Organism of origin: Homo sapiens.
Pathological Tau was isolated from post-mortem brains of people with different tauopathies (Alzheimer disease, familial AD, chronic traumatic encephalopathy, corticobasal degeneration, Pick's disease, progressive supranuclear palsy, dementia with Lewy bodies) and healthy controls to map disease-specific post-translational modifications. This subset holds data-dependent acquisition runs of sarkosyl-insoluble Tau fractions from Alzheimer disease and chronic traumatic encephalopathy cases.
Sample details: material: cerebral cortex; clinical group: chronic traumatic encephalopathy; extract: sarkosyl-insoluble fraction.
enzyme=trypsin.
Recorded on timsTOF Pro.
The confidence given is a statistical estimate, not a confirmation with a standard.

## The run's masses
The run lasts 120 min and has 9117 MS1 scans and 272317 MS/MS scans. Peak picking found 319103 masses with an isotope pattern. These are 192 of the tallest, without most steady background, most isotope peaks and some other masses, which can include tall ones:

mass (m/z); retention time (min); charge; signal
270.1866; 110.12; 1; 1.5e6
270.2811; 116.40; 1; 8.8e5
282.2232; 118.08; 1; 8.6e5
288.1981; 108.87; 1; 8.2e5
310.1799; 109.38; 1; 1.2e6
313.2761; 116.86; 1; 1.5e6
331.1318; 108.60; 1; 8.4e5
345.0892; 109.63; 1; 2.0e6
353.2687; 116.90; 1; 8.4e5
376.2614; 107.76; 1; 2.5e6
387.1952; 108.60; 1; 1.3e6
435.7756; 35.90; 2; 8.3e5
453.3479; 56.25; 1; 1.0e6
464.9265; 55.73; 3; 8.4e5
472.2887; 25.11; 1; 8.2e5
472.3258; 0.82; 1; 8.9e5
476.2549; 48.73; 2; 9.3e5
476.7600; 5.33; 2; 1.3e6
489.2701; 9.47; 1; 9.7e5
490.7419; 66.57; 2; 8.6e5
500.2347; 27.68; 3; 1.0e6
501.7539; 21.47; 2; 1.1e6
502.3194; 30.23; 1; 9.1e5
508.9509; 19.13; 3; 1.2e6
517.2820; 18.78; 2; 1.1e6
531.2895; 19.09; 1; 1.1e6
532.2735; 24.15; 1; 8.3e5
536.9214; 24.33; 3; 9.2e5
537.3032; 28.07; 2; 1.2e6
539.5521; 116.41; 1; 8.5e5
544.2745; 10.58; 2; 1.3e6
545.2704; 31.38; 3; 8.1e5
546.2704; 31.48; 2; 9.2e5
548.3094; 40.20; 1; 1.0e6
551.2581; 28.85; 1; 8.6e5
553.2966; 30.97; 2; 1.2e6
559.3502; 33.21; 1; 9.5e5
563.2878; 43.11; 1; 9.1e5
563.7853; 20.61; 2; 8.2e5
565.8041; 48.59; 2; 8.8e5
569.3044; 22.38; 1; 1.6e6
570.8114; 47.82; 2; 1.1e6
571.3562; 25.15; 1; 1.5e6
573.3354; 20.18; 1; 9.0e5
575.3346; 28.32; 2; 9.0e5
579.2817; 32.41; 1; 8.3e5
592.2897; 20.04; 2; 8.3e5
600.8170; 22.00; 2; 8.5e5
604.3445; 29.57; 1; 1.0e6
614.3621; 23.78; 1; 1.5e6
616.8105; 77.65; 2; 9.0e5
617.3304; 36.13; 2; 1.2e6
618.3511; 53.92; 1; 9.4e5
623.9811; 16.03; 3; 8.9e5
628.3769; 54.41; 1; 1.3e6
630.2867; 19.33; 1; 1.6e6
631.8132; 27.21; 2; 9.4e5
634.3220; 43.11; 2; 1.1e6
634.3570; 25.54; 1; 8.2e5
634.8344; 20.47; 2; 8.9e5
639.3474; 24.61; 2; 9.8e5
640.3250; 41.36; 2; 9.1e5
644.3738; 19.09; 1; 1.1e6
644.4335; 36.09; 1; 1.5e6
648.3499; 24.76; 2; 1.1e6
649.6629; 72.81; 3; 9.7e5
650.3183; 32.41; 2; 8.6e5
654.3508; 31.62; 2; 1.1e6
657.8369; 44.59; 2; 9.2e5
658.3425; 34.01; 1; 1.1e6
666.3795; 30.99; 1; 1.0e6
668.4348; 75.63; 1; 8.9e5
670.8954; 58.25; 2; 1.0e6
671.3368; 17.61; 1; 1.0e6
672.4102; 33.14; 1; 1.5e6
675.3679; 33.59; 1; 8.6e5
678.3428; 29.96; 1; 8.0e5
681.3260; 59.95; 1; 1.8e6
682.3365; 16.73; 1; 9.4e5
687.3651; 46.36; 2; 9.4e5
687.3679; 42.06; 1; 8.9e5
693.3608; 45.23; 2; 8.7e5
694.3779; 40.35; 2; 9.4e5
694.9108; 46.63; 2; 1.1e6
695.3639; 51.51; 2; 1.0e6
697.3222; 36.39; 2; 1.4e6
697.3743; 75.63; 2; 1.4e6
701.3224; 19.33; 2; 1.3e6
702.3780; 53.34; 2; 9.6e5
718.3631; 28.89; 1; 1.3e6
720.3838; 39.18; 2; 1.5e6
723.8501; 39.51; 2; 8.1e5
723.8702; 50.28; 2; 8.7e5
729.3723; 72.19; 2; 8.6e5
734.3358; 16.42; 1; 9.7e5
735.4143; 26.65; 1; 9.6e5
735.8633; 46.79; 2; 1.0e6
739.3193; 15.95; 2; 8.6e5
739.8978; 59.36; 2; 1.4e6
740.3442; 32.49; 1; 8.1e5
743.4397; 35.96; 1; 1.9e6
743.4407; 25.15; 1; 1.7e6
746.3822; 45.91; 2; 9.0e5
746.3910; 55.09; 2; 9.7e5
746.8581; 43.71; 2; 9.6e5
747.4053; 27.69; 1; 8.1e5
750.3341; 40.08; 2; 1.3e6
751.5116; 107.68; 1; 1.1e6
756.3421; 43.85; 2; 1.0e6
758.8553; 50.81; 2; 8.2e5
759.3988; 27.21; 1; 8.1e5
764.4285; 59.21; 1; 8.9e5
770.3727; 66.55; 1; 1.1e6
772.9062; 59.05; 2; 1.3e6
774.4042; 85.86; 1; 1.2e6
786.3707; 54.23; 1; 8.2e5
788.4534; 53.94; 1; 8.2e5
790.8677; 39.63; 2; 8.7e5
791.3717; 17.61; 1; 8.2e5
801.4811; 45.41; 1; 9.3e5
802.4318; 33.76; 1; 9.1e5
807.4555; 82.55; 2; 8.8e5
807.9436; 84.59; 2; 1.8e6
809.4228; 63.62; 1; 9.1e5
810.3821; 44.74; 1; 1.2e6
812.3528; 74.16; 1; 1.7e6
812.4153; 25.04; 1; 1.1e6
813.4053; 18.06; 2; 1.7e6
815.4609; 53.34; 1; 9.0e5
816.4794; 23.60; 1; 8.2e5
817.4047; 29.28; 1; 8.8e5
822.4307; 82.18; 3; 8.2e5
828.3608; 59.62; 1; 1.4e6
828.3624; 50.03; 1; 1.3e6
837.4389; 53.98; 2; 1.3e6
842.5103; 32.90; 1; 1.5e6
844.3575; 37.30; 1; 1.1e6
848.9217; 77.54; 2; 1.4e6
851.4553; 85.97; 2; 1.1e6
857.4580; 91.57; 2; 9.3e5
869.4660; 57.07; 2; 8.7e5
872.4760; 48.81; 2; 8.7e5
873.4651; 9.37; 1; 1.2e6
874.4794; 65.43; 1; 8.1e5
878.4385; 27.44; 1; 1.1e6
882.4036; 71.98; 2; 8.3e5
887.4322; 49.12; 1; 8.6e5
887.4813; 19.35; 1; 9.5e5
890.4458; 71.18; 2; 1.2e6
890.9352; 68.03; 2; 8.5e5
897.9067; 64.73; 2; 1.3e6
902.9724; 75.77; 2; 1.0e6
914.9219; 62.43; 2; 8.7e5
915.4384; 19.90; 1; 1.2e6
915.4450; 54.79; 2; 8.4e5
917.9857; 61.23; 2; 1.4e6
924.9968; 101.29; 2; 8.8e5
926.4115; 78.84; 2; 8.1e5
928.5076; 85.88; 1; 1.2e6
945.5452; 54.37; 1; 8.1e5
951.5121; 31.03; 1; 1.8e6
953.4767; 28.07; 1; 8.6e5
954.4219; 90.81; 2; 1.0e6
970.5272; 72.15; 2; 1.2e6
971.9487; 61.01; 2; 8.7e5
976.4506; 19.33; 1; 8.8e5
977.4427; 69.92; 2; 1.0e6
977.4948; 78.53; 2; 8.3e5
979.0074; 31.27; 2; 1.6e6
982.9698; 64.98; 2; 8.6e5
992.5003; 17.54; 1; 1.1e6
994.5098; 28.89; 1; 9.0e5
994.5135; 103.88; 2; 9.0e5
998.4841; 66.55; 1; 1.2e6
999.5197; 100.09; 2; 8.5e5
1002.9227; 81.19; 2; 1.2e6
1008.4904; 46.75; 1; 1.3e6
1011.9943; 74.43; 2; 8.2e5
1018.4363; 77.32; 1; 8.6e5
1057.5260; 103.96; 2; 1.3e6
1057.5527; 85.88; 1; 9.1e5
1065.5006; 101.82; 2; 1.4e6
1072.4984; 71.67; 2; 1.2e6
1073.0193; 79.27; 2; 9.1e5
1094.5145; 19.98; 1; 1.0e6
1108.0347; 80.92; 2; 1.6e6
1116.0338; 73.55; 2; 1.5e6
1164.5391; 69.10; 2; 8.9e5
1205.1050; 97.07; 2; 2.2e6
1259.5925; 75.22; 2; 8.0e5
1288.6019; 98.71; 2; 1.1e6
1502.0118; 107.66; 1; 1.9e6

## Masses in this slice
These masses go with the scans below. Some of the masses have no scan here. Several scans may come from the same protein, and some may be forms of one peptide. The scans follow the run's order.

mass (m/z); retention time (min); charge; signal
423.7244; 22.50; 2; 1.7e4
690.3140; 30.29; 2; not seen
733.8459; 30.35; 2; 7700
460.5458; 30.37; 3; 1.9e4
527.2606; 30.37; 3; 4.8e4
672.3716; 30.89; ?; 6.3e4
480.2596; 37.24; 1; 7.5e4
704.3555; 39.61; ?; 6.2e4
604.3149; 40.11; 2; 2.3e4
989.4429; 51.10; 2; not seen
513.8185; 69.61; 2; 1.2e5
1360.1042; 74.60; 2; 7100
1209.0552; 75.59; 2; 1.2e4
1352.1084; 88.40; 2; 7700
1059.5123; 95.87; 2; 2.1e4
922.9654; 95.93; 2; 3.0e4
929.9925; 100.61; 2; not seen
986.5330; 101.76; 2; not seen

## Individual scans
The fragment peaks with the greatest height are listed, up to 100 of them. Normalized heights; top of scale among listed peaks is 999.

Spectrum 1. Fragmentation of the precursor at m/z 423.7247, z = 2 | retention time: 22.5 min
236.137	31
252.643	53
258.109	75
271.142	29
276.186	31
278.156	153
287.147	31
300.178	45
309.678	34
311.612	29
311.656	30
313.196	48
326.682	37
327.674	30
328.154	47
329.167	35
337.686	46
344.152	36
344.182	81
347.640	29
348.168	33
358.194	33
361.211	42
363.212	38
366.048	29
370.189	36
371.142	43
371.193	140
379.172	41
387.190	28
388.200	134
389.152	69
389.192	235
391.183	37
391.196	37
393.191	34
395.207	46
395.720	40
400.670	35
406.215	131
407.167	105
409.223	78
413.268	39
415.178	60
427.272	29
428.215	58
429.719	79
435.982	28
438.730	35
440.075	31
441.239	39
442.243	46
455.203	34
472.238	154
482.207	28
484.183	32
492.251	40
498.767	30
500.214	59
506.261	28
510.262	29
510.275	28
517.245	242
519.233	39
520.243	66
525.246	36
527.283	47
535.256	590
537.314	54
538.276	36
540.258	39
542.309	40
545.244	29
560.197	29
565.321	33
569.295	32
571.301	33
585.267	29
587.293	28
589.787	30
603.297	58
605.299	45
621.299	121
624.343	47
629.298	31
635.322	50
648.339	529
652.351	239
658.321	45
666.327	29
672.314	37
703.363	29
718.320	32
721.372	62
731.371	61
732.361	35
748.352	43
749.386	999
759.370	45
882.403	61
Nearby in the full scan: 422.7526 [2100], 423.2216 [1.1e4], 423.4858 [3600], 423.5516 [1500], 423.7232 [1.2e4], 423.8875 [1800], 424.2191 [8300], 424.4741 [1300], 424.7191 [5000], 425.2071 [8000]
Marked peaks: int EQ at 258.11, y2 at 278.16, int TIE at 344.18, int EQM-H2O at 371.14, int IEQ at 371.19, y3-H2O at 388.20, int EQM at 389.15, y3-NH3 at 389.19, y3 at 406.22, b4 at 441.24, y4-H2O at 517.25, y4 at 535.26, b5 at 569.30, y5 at 648.34, y6-H2O at 731.37, y6-NH3 at 732.36, y6 at 749.39
Suggested sequence: PTIEQMK
Estimated confidence: 98%

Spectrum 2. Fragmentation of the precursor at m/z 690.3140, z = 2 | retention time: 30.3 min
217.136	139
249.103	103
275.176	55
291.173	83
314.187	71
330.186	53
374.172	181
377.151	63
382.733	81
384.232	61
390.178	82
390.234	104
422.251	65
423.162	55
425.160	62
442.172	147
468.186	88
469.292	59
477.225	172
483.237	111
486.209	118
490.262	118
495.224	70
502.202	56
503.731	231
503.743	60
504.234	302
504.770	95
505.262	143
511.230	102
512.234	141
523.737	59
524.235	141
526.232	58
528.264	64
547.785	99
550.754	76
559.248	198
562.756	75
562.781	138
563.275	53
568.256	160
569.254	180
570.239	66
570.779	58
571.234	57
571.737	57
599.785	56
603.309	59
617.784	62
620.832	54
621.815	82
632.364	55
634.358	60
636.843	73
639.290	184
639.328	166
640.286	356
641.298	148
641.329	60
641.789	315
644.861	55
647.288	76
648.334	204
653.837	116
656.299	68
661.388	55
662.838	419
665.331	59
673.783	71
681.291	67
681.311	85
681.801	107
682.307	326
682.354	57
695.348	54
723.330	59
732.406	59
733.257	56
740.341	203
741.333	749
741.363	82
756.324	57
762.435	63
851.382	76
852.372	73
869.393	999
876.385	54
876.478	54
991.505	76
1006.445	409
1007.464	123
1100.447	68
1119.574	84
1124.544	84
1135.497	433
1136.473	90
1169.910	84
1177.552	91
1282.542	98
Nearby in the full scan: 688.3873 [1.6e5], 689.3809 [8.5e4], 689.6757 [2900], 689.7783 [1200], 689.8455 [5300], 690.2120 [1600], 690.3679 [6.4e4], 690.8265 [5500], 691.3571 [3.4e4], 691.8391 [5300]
Marked peaks: a2 at 217.14, b3 at 374.17, y3 at 477.23, a4 at 483.24, y7-NH3^2+ at 495.22, y7^2+ at 503.73, b4 at 511.23, y8-H2O^2+ at 559.25, y8^2+ at 568.26, b5 at 639.29, y4 at 640.29, y9^2+ at 641.79, prec-H2O^2+ at 681.31, prec-NH3^2+ at 681.80, y5-H2O at 723.33, b6 at 740.34, y5 at 741.33, y6-H2O at 851.38, y6-NH3 at 852.37, y6 at 869.39, y7 at 1006.45, y8 at 1135.50
Suggested sequence: PFEHQTYC[+71.0371]QR
Estimated confidence: 99%

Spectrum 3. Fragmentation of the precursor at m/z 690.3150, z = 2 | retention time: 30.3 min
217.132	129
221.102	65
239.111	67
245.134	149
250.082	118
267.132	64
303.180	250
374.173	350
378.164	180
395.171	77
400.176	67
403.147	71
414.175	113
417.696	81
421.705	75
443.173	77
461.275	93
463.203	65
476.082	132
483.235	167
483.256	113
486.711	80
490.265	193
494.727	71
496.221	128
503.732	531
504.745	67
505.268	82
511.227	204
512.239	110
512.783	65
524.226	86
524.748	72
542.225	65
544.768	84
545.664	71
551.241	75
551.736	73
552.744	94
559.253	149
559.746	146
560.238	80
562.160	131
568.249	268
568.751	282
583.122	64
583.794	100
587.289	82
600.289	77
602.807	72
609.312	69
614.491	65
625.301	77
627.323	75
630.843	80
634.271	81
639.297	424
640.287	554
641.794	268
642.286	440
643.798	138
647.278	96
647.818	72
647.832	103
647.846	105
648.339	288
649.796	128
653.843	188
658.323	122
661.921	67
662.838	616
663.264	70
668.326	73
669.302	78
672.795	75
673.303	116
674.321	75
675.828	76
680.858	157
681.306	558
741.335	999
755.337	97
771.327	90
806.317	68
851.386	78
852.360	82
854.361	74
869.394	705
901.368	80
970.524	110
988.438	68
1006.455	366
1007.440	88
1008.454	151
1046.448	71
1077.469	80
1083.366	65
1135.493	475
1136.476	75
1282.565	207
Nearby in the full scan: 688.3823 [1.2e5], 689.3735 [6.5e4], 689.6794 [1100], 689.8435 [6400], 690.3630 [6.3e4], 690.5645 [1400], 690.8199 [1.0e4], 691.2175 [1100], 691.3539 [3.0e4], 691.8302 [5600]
Same precursor as scan 2 and at about the same time. Recurring here: that scan's y4, y5, y6, y7, y7^2+, y8, y8^2+ and y9^2+.
Marked peaks: a2 at 217.13, y2 at 303.18, b3 at 374.17, int FEH at 414.18, a4 at 483.24, y7-H2O^2+ at 494.73, y7^2+ at 503.73, b4 at 511.23, y8-H2O^2+ at 559.25, y8-NH3^2+ at 559.75, y8^2+ at 568.25, y8^2+ isotope at 568.75, b5 at 639.30, y4 at 640.29, y9^2+ at 641.79, prec-H2O^2+ at 681.31, y5 at 741.34, y6-H2O at 851.39, y6-NH3 at 852.36, y6 at 869.39, y7-H2O at 988.44, y7 at 1006.46, y8 at 1135.49, y9 at 1282.57
Suggested sequence: PFEHQTYC[+71.0371]QR
Estimated confidence: 99%

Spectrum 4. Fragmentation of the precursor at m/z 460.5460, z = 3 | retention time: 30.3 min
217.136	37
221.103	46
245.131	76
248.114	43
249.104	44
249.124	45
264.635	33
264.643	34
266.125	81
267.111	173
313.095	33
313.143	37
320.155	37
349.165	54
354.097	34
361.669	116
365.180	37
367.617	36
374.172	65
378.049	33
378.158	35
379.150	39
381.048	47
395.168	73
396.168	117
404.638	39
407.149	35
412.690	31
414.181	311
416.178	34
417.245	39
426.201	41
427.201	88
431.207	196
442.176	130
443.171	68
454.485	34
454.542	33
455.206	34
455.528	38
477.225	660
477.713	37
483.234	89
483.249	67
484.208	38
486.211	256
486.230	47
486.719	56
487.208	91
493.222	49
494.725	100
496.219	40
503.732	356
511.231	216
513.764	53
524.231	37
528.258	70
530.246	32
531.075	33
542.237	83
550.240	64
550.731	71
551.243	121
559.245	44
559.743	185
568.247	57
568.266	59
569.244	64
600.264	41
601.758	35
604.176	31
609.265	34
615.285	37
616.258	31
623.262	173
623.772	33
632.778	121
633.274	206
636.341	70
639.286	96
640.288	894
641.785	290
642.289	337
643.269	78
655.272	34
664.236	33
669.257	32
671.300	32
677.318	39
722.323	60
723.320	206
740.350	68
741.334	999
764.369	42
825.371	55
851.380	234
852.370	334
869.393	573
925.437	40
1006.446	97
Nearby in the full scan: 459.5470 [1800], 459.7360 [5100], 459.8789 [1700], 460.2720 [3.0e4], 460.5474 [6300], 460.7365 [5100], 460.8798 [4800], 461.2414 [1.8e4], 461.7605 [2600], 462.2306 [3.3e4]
The same neutral mass as scan 3, at another charge and at about the same time. The peaks in common include scan 3's b5, y4, y5, y6, y7, y7^2+, y8^2+ and y9^2+.
Marked peaks: a2 at 217.14, b2 at 245.13, int HQ at 266.13, int EH at 267.11, b6-H2O^2+ at 361.67, b3 at 374.17, int EHQ at 395.17, int FEH-H2O at 396.17, int FEH at 414.18, y6-H2O^2+ at 426.20, prec-H2O^3+ at 454.54, y3 at 477.23, a4 at 483.23, b4-H2O at 493.22, y7-H2O^2+ at 494.73, int EHQT at 496.22, y7^2+ at 503.73, b4 at 511.23, int FEHQ at 542.24, y8-H2O^2+ at 559.25, y8-NH3^2+ at 559.74, y8^2+ at 568.25, y4-NH3 at 623.26, y9-H2O^2+ at 632.78, y9-NH3^2+ at 633.27, b5 at 639.29, y4 at 640.29, y9^2+ at 641.79, y9^2+ isotope at 642.29, b6-H2O at 722.32, b6-NH3 at 723.32, y5 at 741.33, y6-H2O at 851.38, y6-NH3 at 852.37, y6 at 869.39, y7 at 1006.45
Suggested sequence: PFEHQTYC[+71.0371]QR
Estimated confidence: 99%

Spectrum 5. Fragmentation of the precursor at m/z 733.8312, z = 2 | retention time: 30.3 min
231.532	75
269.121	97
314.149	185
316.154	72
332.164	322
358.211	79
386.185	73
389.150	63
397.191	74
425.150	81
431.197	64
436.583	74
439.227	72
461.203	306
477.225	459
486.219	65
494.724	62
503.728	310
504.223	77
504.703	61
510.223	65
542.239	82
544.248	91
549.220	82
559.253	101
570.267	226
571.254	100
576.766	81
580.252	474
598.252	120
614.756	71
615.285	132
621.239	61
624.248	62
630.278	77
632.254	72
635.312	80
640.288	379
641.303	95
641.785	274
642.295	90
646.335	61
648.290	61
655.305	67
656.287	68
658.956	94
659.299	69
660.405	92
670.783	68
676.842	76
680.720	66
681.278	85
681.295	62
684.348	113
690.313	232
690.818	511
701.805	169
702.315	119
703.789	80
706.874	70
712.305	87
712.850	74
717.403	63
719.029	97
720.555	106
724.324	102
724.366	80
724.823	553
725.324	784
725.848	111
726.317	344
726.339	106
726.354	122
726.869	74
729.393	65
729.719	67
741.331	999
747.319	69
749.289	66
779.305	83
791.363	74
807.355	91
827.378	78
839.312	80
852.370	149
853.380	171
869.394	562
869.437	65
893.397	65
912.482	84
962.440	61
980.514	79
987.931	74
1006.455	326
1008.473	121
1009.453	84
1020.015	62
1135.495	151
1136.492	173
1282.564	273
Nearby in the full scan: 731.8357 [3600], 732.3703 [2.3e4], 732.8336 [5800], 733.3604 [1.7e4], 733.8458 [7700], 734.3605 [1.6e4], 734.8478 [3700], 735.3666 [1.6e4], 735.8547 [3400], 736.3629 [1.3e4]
Relative to scan 4, this peptide measures about 87.03 Da heavier. The two peak together, so the shorter may have broken off the longer in the ion source. Shared peaks include that scan's y3, y4, y5, y6, y7, y7^2+ and y9^2+. Shifted by that mass: scan 4's b2 to 332.16 (b3 here), b3 to 461.20 (b4 here), b5 to 726.32 (b6 here).
Marked peaks: b3-H2O at 314.15, b3 at 332.16, b4 at 461.20, y3 at 477.23, y7-H2O^2+ at 494.72, y7^2+ at 503.73, int FEHQ at 542.24, y8-H2O^2+ at 559.25, b5-H2O at 580.25, y4 at 640.29, y9^2+ at 641.79, y10^2+ at 690.31, prec-H2O^2+ at 724.82, prec-NH3^2+ at 725.32, b6 at 726.32, y5 at 741.33, b7 at 827.38, y6-NH3 at 852.37, y6 at 869.39, y7 at 1006.46, y8 at 1135.50, y8 isotope at 1136.49, y9 at 1282.56
Suggested sequence: SPFEHQTYC[+71.0371]QR
Estimated confidence: 99%

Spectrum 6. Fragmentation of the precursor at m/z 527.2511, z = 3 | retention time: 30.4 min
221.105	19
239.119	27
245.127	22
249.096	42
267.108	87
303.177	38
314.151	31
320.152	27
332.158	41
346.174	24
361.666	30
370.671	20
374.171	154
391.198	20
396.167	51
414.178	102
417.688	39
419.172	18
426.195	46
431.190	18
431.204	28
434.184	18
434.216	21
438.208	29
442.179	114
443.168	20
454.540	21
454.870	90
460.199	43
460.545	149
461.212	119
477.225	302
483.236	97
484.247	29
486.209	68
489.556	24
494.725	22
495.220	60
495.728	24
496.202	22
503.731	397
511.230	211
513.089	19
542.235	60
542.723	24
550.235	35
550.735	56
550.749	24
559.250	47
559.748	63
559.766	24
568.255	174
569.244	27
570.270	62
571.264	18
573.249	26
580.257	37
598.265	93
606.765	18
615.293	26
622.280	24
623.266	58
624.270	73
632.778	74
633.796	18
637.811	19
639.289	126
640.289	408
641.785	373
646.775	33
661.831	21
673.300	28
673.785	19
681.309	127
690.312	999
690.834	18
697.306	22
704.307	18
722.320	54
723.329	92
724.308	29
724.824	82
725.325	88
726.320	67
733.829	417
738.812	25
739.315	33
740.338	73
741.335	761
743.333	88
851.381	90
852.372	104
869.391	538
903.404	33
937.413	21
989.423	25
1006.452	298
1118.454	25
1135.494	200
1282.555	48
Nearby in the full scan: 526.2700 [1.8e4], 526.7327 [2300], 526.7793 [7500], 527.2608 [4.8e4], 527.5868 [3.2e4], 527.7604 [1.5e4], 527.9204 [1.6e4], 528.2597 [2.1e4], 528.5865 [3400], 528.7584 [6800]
Compared with scan 5, this peptide measures about 113.08 Da heavier. The two peak together, so the shorter may have broken off the longer in the ion source. Shared peaks include that scan's y5, y6, y7, y7^2+, y8, y9, y9^2+ and y10^2+.
Marked peaks: y3^2+ at 239.12, int PF at 245.13, int EH-H2O at 249.10, int EH at 267.11, y2 at 303.18, int PFE at 374.17, int FEH-H2O at 396.17, int FEH at 414.18, y6-H2O^2+ at 426.20, y3-NH3 at 460.20, y10^3+ at 460.55, y3 at 477.23, y11^3+ at 489.56, y7-H2O^2+ at 494.73, y7-NH3^2+ at 495.22, y7^2+ at 503.73, int PFEH at 511.23, int FEHQ at 542.24, y8-H2O^2+ at 559.25, y8-H2O^2+ isotope at 559.75, y8^2+ at 568.26, y4-H2O at 622.28, y4-NH3 at 623.27, y9-H2O^2+ at 632.78, b10^2+ at 639.29, y4 at 640.29, y9^2+ at 641.79, y10-H2O^2+ at 681.31, y10^2+ at 690.31, y5-H2O at 723.33, y5-NH3 at 724.31, y11-H2O^2+ at 724.82, y11-H2O^2+ isotope at 725.33, y11^2+ at 733.83, int PFEHQT at 740.34, y5 at 741.34, y6-H2O at 851.38, y6-NH3 at 852.37, y6 at 869.39, y7-NH3 at 989.42, y7 at 1006.45, y8 at 1135.49, y9 at 1282.56
Suggested sequence: ISPFEHQTYC[+71.0371]QR
Estimated confidence: 99%

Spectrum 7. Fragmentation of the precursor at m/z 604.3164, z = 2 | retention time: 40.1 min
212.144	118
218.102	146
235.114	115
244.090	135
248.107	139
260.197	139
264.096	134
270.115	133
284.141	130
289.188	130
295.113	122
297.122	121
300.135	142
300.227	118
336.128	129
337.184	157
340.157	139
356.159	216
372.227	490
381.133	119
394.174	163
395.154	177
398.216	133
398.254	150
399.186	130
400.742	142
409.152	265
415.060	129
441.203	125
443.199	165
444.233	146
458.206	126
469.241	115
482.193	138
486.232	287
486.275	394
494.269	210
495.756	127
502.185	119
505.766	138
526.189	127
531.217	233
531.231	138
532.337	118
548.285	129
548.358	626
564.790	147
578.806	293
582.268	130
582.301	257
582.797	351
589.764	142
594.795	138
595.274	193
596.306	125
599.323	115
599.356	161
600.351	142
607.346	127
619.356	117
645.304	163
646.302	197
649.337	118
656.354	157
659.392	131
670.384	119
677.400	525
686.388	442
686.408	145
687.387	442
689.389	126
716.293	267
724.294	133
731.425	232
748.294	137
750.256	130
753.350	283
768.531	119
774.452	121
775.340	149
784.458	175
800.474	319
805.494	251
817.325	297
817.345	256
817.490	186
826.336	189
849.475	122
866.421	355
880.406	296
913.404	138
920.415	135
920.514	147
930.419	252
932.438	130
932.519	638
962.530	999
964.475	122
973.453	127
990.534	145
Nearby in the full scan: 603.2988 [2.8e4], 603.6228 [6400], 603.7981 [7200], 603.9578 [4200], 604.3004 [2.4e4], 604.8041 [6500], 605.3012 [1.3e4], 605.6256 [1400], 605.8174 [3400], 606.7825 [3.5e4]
Marked peaks: a2 at 218.10, y3 at 372.23, b3 at 409.15, y4-NH3 at 469.24, y4 at 486.28, y5 at 599.36, y6 at 686.39, y8 at 962.53
Suggested sequence: AC[+71.0371]YLSINPQK
Estimated confidence: 90%

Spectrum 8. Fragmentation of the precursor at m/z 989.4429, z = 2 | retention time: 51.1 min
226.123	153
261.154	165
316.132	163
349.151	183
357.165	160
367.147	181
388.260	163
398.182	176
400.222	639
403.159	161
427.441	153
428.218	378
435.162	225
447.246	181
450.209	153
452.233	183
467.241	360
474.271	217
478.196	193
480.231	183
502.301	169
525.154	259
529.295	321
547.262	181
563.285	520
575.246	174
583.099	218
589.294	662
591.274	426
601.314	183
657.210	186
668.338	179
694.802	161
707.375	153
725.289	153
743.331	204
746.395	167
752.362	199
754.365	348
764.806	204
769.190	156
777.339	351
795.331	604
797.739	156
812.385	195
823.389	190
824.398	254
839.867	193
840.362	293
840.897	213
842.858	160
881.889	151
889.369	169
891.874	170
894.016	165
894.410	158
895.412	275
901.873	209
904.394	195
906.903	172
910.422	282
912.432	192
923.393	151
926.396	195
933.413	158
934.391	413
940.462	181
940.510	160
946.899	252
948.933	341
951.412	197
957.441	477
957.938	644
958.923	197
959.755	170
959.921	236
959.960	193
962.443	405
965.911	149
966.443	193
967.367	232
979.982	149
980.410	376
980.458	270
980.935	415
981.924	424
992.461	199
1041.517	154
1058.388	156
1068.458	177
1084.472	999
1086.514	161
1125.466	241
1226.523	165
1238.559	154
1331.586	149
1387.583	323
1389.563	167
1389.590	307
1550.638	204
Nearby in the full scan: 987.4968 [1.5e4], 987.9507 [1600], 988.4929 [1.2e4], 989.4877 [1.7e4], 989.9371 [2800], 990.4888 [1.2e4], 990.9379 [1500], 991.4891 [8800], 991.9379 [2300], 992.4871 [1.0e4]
Marked peaks: y2 at 261.15, int GAYG at 349.15, a5 at 400.22, b5 at 428.22, y4 at 474.27, a6 at 563.29, y5 at 589.29, b6 at 591.27, y6 at 752.36, b8-H2O at 777.34, b8 at 795.33, y7 at 823.39, y15^2+ at 839.87, y15^2+ isotope at 840.36, b9 at 894.41, y16^2+ at 904.39, y8 at 910.42, prec-CH4SO^2+ at 957.44, prec-CH4SO^2+ isotope at 957.94, prec-NH3^2+ at 980.94, b10 at 1068.46, y9 at 1084.47, b12 at 1226.52, y12 at 1387.58, b13 at 1389.59, y13 at 1550.64
Suggested sequence: IGEGAYGM[+15.9949]VC[+71.0371]SAYDNVNK
Estimated confidence: 99%

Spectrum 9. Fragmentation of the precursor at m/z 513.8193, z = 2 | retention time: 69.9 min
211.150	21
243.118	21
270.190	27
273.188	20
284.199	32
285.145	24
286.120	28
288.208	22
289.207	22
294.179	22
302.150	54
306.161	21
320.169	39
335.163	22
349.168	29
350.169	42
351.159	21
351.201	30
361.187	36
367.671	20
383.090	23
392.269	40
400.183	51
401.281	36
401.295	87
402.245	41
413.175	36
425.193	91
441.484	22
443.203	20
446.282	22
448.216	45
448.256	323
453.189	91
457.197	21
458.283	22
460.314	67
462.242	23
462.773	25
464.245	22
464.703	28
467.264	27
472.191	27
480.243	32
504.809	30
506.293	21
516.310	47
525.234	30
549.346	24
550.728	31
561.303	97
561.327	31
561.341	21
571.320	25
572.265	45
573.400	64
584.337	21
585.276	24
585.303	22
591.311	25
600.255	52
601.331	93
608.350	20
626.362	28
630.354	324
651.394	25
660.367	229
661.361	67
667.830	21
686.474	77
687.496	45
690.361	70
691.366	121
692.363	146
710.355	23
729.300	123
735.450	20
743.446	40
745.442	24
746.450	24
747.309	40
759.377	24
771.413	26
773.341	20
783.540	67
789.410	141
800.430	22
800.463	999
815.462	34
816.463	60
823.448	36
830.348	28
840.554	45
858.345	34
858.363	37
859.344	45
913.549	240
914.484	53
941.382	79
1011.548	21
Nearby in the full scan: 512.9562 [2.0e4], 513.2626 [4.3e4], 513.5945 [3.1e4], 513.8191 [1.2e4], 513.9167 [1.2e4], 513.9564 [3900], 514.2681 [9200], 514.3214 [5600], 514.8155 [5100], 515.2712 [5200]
Marked peaks: b3 at 284.20, y2 at 288.21, int GIND at 400.18, y3 at 401.28, prec-H2O^2+ at 504.81, y4 at 516.31, b6-H2O at 608.35, b6 at 626.36, y5 at 630.35, y6 at 743.45, y7 at 800.46, y8 at 913.55
Suggested sequence: IIGINDIIR
Estimated confidence: 99%

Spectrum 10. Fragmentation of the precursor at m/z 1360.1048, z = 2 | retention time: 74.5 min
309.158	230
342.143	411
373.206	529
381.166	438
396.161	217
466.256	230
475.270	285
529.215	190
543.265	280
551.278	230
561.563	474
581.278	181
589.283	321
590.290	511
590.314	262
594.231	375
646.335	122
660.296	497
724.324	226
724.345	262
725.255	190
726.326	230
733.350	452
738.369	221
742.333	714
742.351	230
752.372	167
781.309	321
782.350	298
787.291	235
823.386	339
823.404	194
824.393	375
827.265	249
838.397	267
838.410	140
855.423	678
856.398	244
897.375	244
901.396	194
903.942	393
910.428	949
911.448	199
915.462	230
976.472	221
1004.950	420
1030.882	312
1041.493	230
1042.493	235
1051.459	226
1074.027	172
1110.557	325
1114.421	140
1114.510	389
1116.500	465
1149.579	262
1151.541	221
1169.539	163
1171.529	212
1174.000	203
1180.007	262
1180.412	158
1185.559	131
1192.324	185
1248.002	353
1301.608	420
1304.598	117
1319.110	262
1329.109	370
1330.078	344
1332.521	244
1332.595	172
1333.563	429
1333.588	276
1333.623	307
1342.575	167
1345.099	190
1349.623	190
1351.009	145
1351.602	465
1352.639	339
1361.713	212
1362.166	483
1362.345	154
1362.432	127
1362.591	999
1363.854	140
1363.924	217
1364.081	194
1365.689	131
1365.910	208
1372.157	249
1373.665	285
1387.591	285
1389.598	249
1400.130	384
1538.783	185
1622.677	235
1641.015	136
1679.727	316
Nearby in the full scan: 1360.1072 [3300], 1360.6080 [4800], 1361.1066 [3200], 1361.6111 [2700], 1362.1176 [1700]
Relative to scan 8, this peptide measures about 741.32 Da heavier. Shared peaks include that scan's y5, y6, y7, y8 and y12. Moved by the same mass: scan 8's b5 to 1169.54 (b11 here), b6 to 1332.60 (b12 here).
Marked peaks: y5 at 589.28, b6-H2O at 724.32, b6 at 742.33, y6 at 752.37, y7 at 823.39, b7-NH3 at 838.40, b7 at 855.42, y8 at 910.43, b9 at 1041.49, b9 isotope at 1042.49, b11-H2O at 1151.54, b11 at 1169.54, b12 at 1332.60, b12 isotope at 1333.59, prec-NH3^2+ at 1351.60, y12 at 1387.59, b13 at 1389.60
Suggested sequence: YTNLSYIGEGAYGM[+15.9949]VC[+71.0371]SAYDNVNK
Estimated confidence: 90%

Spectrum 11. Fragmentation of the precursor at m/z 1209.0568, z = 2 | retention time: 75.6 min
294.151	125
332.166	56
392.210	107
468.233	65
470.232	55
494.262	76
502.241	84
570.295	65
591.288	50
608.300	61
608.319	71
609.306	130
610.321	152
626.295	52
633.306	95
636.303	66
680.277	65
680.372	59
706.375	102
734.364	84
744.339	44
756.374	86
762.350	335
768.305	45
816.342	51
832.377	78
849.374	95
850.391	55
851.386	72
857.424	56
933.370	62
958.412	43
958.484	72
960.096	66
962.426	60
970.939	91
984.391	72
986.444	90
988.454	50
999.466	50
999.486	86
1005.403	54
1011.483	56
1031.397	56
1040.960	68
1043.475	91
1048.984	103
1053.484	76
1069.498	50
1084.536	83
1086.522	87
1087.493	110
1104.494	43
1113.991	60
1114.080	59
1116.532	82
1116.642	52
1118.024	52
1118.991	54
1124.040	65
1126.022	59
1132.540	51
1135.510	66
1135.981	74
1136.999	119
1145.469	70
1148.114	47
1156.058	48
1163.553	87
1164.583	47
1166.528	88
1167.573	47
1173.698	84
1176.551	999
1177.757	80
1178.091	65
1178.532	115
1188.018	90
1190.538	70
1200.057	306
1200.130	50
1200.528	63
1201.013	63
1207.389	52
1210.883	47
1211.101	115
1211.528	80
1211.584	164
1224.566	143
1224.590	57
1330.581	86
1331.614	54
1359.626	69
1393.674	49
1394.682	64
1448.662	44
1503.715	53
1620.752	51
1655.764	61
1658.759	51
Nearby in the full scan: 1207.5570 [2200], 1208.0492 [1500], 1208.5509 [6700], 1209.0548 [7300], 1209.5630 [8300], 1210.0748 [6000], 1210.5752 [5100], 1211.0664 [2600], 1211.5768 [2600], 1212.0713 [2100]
Marked peaks: no assignments
Suggested sequence: unknown

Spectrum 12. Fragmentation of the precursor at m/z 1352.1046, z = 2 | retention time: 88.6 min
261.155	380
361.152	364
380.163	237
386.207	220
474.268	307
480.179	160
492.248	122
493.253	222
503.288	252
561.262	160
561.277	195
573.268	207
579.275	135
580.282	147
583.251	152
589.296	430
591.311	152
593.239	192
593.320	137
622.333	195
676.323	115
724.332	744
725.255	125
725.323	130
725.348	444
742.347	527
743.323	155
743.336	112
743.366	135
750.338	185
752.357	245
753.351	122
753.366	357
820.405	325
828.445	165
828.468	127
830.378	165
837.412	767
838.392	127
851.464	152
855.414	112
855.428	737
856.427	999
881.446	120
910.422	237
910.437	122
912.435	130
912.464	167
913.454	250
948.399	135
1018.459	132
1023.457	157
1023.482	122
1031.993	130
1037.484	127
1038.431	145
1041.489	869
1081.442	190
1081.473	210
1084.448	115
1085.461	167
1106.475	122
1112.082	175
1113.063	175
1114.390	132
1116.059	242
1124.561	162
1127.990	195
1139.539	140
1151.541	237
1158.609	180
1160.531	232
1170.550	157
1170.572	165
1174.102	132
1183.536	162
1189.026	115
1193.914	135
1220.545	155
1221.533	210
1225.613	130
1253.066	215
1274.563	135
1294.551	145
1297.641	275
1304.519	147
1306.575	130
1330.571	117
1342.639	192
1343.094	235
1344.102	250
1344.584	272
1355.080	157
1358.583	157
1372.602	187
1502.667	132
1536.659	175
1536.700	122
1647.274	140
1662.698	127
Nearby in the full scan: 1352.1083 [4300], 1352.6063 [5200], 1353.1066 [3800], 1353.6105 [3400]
Against scan 10, this peptide measures about 16.00 Da lighter. Recurring here: scan 10's b6, b7, b9, y5, y6 and y8.
Marked peaks: y2 at 261.16, b3-H2O at 361.15, y4 at 474.27, b4 at 492.25, b5-H2O at 561.26, b5 at 579.28, y5 at 589.30, b6-H2O at 724.33, b6-NH3 at 725.32, b6 at 742.35, y6 at 752.36, b7-H2O at 837.41, b7-NH3 at 838.39, b7 at 855.43, y8 at 910.42, b8 at 912.44, b9-H2O at 1023.48, b9 at 1041.49, b10-NH3 at 1081.47, y20^2+ at 1106.48, b11-H2O at 1151.54, y10 at 1183.54, prec-H2O^2+ at 1343.09, b13-NH3 at 1372.60, b14-H2O at 1502.67, y15 at 1662.70
Suggested sequence: YTNLSYIGEGAYGMVC[+71.0371]SAYDNVNK
Estimated confidence: 99%

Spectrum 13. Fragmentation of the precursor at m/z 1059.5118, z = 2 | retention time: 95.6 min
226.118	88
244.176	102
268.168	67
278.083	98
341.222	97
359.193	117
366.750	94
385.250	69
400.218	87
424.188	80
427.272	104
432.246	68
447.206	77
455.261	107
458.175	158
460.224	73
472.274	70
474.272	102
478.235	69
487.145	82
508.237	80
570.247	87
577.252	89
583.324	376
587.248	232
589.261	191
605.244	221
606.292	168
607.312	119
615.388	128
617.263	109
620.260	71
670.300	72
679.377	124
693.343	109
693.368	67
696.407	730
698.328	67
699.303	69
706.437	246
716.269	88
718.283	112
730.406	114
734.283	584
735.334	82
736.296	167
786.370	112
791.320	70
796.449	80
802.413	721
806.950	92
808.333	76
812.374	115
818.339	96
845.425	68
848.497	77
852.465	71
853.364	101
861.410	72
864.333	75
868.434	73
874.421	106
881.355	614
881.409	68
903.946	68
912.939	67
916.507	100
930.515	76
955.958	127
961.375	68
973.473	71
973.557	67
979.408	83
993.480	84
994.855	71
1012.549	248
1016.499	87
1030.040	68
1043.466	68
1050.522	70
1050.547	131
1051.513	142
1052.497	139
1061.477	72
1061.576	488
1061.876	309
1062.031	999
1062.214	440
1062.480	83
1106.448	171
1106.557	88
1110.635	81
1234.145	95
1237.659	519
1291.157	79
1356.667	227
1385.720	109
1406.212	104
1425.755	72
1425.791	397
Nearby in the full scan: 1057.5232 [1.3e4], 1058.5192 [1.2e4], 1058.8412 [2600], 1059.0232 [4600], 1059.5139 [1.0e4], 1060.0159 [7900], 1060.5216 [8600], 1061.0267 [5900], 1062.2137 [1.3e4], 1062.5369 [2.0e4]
Marked peaks: int FEF at 424.19, y4 at 432.25, b3 at 458.18, a4 at 577.25, int YFEF at 587.25, y5-NH3 at 589.26, b4 at 605.24, y5 at 606.29, b5-H2O at 716.27, b5 at 734.28, y7 at 802.41, a6 at 853.36, b6 at 881.36, y15-NH3^2+ at 903.95, y9 at 1012.55, y11 at 1237.66
Suggested sequence: FM[+15.9949]YFEFPQPLPVC[+71.0371]GDIK
Estimated confidence: 99%

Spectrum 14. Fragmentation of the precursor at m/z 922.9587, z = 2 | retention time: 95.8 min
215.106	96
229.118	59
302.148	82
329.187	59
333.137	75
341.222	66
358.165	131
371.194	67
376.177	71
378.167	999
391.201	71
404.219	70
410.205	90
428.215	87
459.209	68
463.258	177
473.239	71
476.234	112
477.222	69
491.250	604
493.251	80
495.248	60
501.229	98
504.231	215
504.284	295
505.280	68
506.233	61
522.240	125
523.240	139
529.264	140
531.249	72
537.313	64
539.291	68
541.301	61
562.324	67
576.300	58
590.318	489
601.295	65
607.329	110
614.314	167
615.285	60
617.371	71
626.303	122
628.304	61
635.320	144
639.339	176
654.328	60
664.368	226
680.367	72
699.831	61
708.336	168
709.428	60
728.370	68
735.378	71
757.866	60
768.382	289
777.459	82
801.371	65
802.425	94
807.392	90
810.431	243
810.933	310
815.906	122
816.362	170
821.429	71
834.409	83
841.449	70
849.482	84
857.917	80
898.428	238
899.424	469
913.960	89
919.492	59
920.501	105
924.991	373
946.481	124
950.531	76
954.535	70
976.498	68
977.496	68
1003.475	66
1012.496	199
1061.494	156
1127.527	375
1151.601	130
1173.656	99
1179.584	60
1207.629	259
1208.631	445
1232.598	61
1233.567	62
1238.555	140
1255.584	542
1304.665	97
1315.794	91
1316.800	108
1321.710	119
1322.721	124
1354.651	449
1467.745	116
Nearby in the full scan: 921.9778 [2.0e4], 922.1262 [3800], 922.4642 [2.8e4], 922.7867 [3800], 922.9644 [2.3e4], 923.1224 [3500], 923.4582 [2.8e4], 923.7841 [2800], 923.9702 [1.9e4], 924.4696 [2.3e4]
Marked peaks: b2 at 215.11, b3 at 378.17, int ETDL at 459.21, a4 at 463.26, b4-H2O at 473.24, b4 at 491.25, int YIVQ at 504.28, a5 at 562.32, b5 at 590.32, y10^2+ at 628.30, y5 at 639.34, y6 at 768.38, y13-NH3^2+ at 807.39, y13^2+ at 815.91, b7-NH3 at 816.36, y7 at 899.42, prec-H2O^2+ at 913.96, b8 at 946.48, y8 at 1012.50, y9 at 1127.53, y10-NH3 at 1238.56, y10 at 1255.58, y11 at 1354.65, y12 at 1467.75
Suggested sequence: DVYIVQDLMETDLYK
Estimated confidence: 99%
Probably mixed in: MAATFIGNSTAIQELFK, 2+, precursor 921.48. Ions: b5 at 522.24, b6 at 635.32, y5 at 664.37, y11 at 1207.63

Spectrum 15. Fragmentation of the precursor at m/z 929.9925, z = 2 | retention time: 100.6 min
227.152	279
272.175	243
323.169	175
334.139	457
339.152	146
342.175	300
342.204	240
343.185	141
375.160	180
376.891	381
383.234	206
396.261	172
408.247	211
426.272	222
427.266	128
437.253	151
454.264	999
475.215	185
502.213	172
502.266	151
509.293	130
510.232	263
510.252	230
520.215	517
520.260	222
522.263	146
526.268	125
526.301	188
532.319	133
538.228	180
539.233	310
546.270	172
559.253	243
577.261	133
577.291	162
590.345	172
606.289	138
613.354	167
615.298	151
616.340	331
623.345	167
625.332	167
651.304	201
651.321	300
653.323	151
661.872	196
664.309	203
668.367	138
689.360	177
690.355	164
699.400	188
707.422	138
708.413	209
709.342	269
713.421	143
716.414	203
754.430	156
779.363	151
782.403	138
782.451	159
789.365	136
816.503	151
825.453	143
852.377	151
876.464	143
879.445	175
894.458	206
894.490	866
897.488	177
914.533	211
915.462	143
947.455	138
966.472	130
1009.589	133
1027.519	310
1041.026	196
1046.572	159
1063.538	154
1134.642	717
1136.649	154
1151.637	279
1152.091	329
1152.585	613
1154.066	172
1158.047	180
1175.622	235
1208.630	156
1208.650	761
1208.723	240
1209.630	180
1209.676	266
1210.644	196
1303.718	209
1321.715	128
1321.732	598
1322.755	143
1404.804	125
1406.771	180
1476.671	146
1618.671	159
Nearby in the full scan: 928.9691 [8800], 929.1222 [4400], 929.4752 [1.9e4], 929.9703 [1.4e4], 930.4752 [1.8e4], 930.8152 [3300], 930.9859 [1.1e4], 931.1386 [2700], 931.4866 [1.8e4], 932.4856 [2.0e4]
Marked peaks: b3-H2O at 334.14, a4 at 510.23, y4 at 510.25, b4-H2O at 520.22, b4 at 538.23, y5 at 623.35, b5 at 651.32, b8 at 852.38, y8 at 894.49, b9-H2O at 947.46, y11 at 1151.64, y12 at 1208.65, y13-H2O at 1303.72, y13 at 1321.73
Suggested sequence: YSTWIGGSILASLDTFK
Estimated confidence: 85%

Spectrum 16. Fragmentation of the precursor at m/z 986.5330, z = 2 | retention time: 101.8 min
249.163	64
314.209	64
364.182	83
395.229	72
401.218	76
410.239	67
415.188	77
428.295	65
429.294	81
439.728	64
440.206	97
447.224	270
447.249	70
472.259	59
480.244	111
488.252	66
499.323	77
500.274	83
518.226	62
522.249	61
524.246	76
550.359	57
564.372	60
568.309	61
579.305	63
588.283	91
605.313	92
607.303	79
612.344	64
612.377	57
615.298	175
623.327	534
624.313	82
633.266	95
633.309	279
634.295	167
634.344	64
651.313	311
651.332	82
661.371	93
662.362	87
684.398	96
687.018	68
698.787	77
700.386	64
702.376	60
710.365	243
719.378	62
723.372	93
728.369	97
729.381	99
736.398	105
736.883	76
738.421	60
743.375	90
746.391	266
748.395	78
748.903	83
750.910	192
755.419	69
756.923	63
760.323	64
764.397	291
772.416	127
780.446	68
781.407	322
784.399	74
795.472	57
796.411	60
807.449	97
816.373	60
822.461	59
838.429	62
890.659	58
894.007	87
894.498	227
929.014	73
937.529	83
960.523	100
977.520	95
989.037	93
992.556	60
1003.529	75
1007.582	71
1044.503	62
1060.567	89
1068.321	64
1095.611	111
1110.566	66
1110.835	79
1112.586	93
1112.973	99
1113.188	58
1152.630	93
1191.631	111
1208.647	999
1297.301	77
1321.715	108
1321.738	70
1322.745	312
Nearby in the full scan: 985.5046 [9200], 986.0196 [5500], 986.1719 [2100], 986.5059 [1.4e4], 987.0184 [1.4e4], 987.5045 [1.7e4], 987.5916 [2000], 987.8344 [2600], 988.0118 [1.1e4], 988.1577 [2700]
Against scan 15, the neutral mass is about 113.08 Da heavier. The peaks in common include scan 15's y8, y12 and y13. Moved by the same mass: scan 15's b4 to 651.31 (b5 here), b5 to 764.40 (b6 here).
Marked peaks: a2 at 249.16, int SIL at 314.21, b3 at 364.18, y3 at 395.23, int TWI at 401.22, b4-H2O at 447.22, int STWI at 488.25, b5-H2O at 633.31, b5 at 651.31, y13^2+ at 661.37, y6 at 710.37, a6 at 736.40, b6-H2O at 746.39, b6 at 764.40, y7 at 781.41, y15-NH3^2+ at 796.41, y8 at 894.50, prec-H2O^2+ at 977.52, y9 at 1007.58, b11 at 1191.63, y12 at 1208.65, y13 at 1321.74
Suggested sequence: LYSTWIGGSILASLDTFK
Estimated confidence: 90%

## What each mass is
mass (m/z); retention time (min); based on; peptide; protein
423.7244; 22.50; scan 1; PTIEQMK; MAPK1
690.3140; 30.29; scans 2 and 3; PFEHQTYC[+71.0371]QR; MAPK1 (or a close relative)
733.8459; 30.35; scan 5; SPFEHQTYC[+71.0371]QR; MAPK1 (or a close relative)
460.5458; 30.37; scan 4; PFEHQTYC[+71.0371]QR; MAPK1 (or a close relative)
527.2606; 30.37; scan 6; ISPFEHQTYC[+71.0371]QR; MAPK1 (or a close relative)
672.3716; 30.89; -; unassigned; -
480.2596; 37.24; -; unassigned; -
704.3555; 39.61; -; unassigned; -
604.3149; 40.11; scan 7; AC[+71.0371]YLSINPQK; ACTR1A (or a close relative)
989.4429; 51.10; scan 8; IGEGAYGM[+15.9949]VC[+71.0371]SAYDNVNK; MAPK1
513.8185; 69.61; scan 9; IIGINDIIR; MAPK1
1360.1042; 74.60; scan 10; YTNLSYIGEGAYGM[+15.9949]VC[+71.0371]SAYDNVNK; MAPK1
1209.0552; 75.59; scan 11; unassigned; -
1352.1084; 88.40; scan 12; YTNLSYIGEGAYGMVC[+71.0371]SAYDNVNK; MAPK1
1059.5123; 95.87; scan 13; FM[+15.9949]YFEFPQPLPVC[+71.0371]GDIK; PTEN
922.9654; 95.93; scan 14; DVYIVQDLMETDLYK; MAPK1 (or a close relative)
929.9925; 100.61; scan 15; YSTWIGGSILASLDTFK; ACTR1A (or a close relative)
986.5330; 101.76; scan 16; LYSTWIGGSILASLDTFK; ACTR1A (or a close relative)

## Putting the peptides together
- Scans 1, 2, 3, 4, 5, 6, 8, 9, 10, 12 and 14: 8 peptides of Mitogen-activated protein kinase 1 (MAPK1, P28482). These scans cover residues 25-48, 56-67, 83-91 and 93-114 of its 360 residues. 4 of the peptides could also come from a close relative.
- Scans 7, 15 and 16: 3 peptides of Alpha-centractin (ACTR1A, P61163). These scans cover residues 221-230 and 337-354 of its 376 residues. Each could also come from a close relative.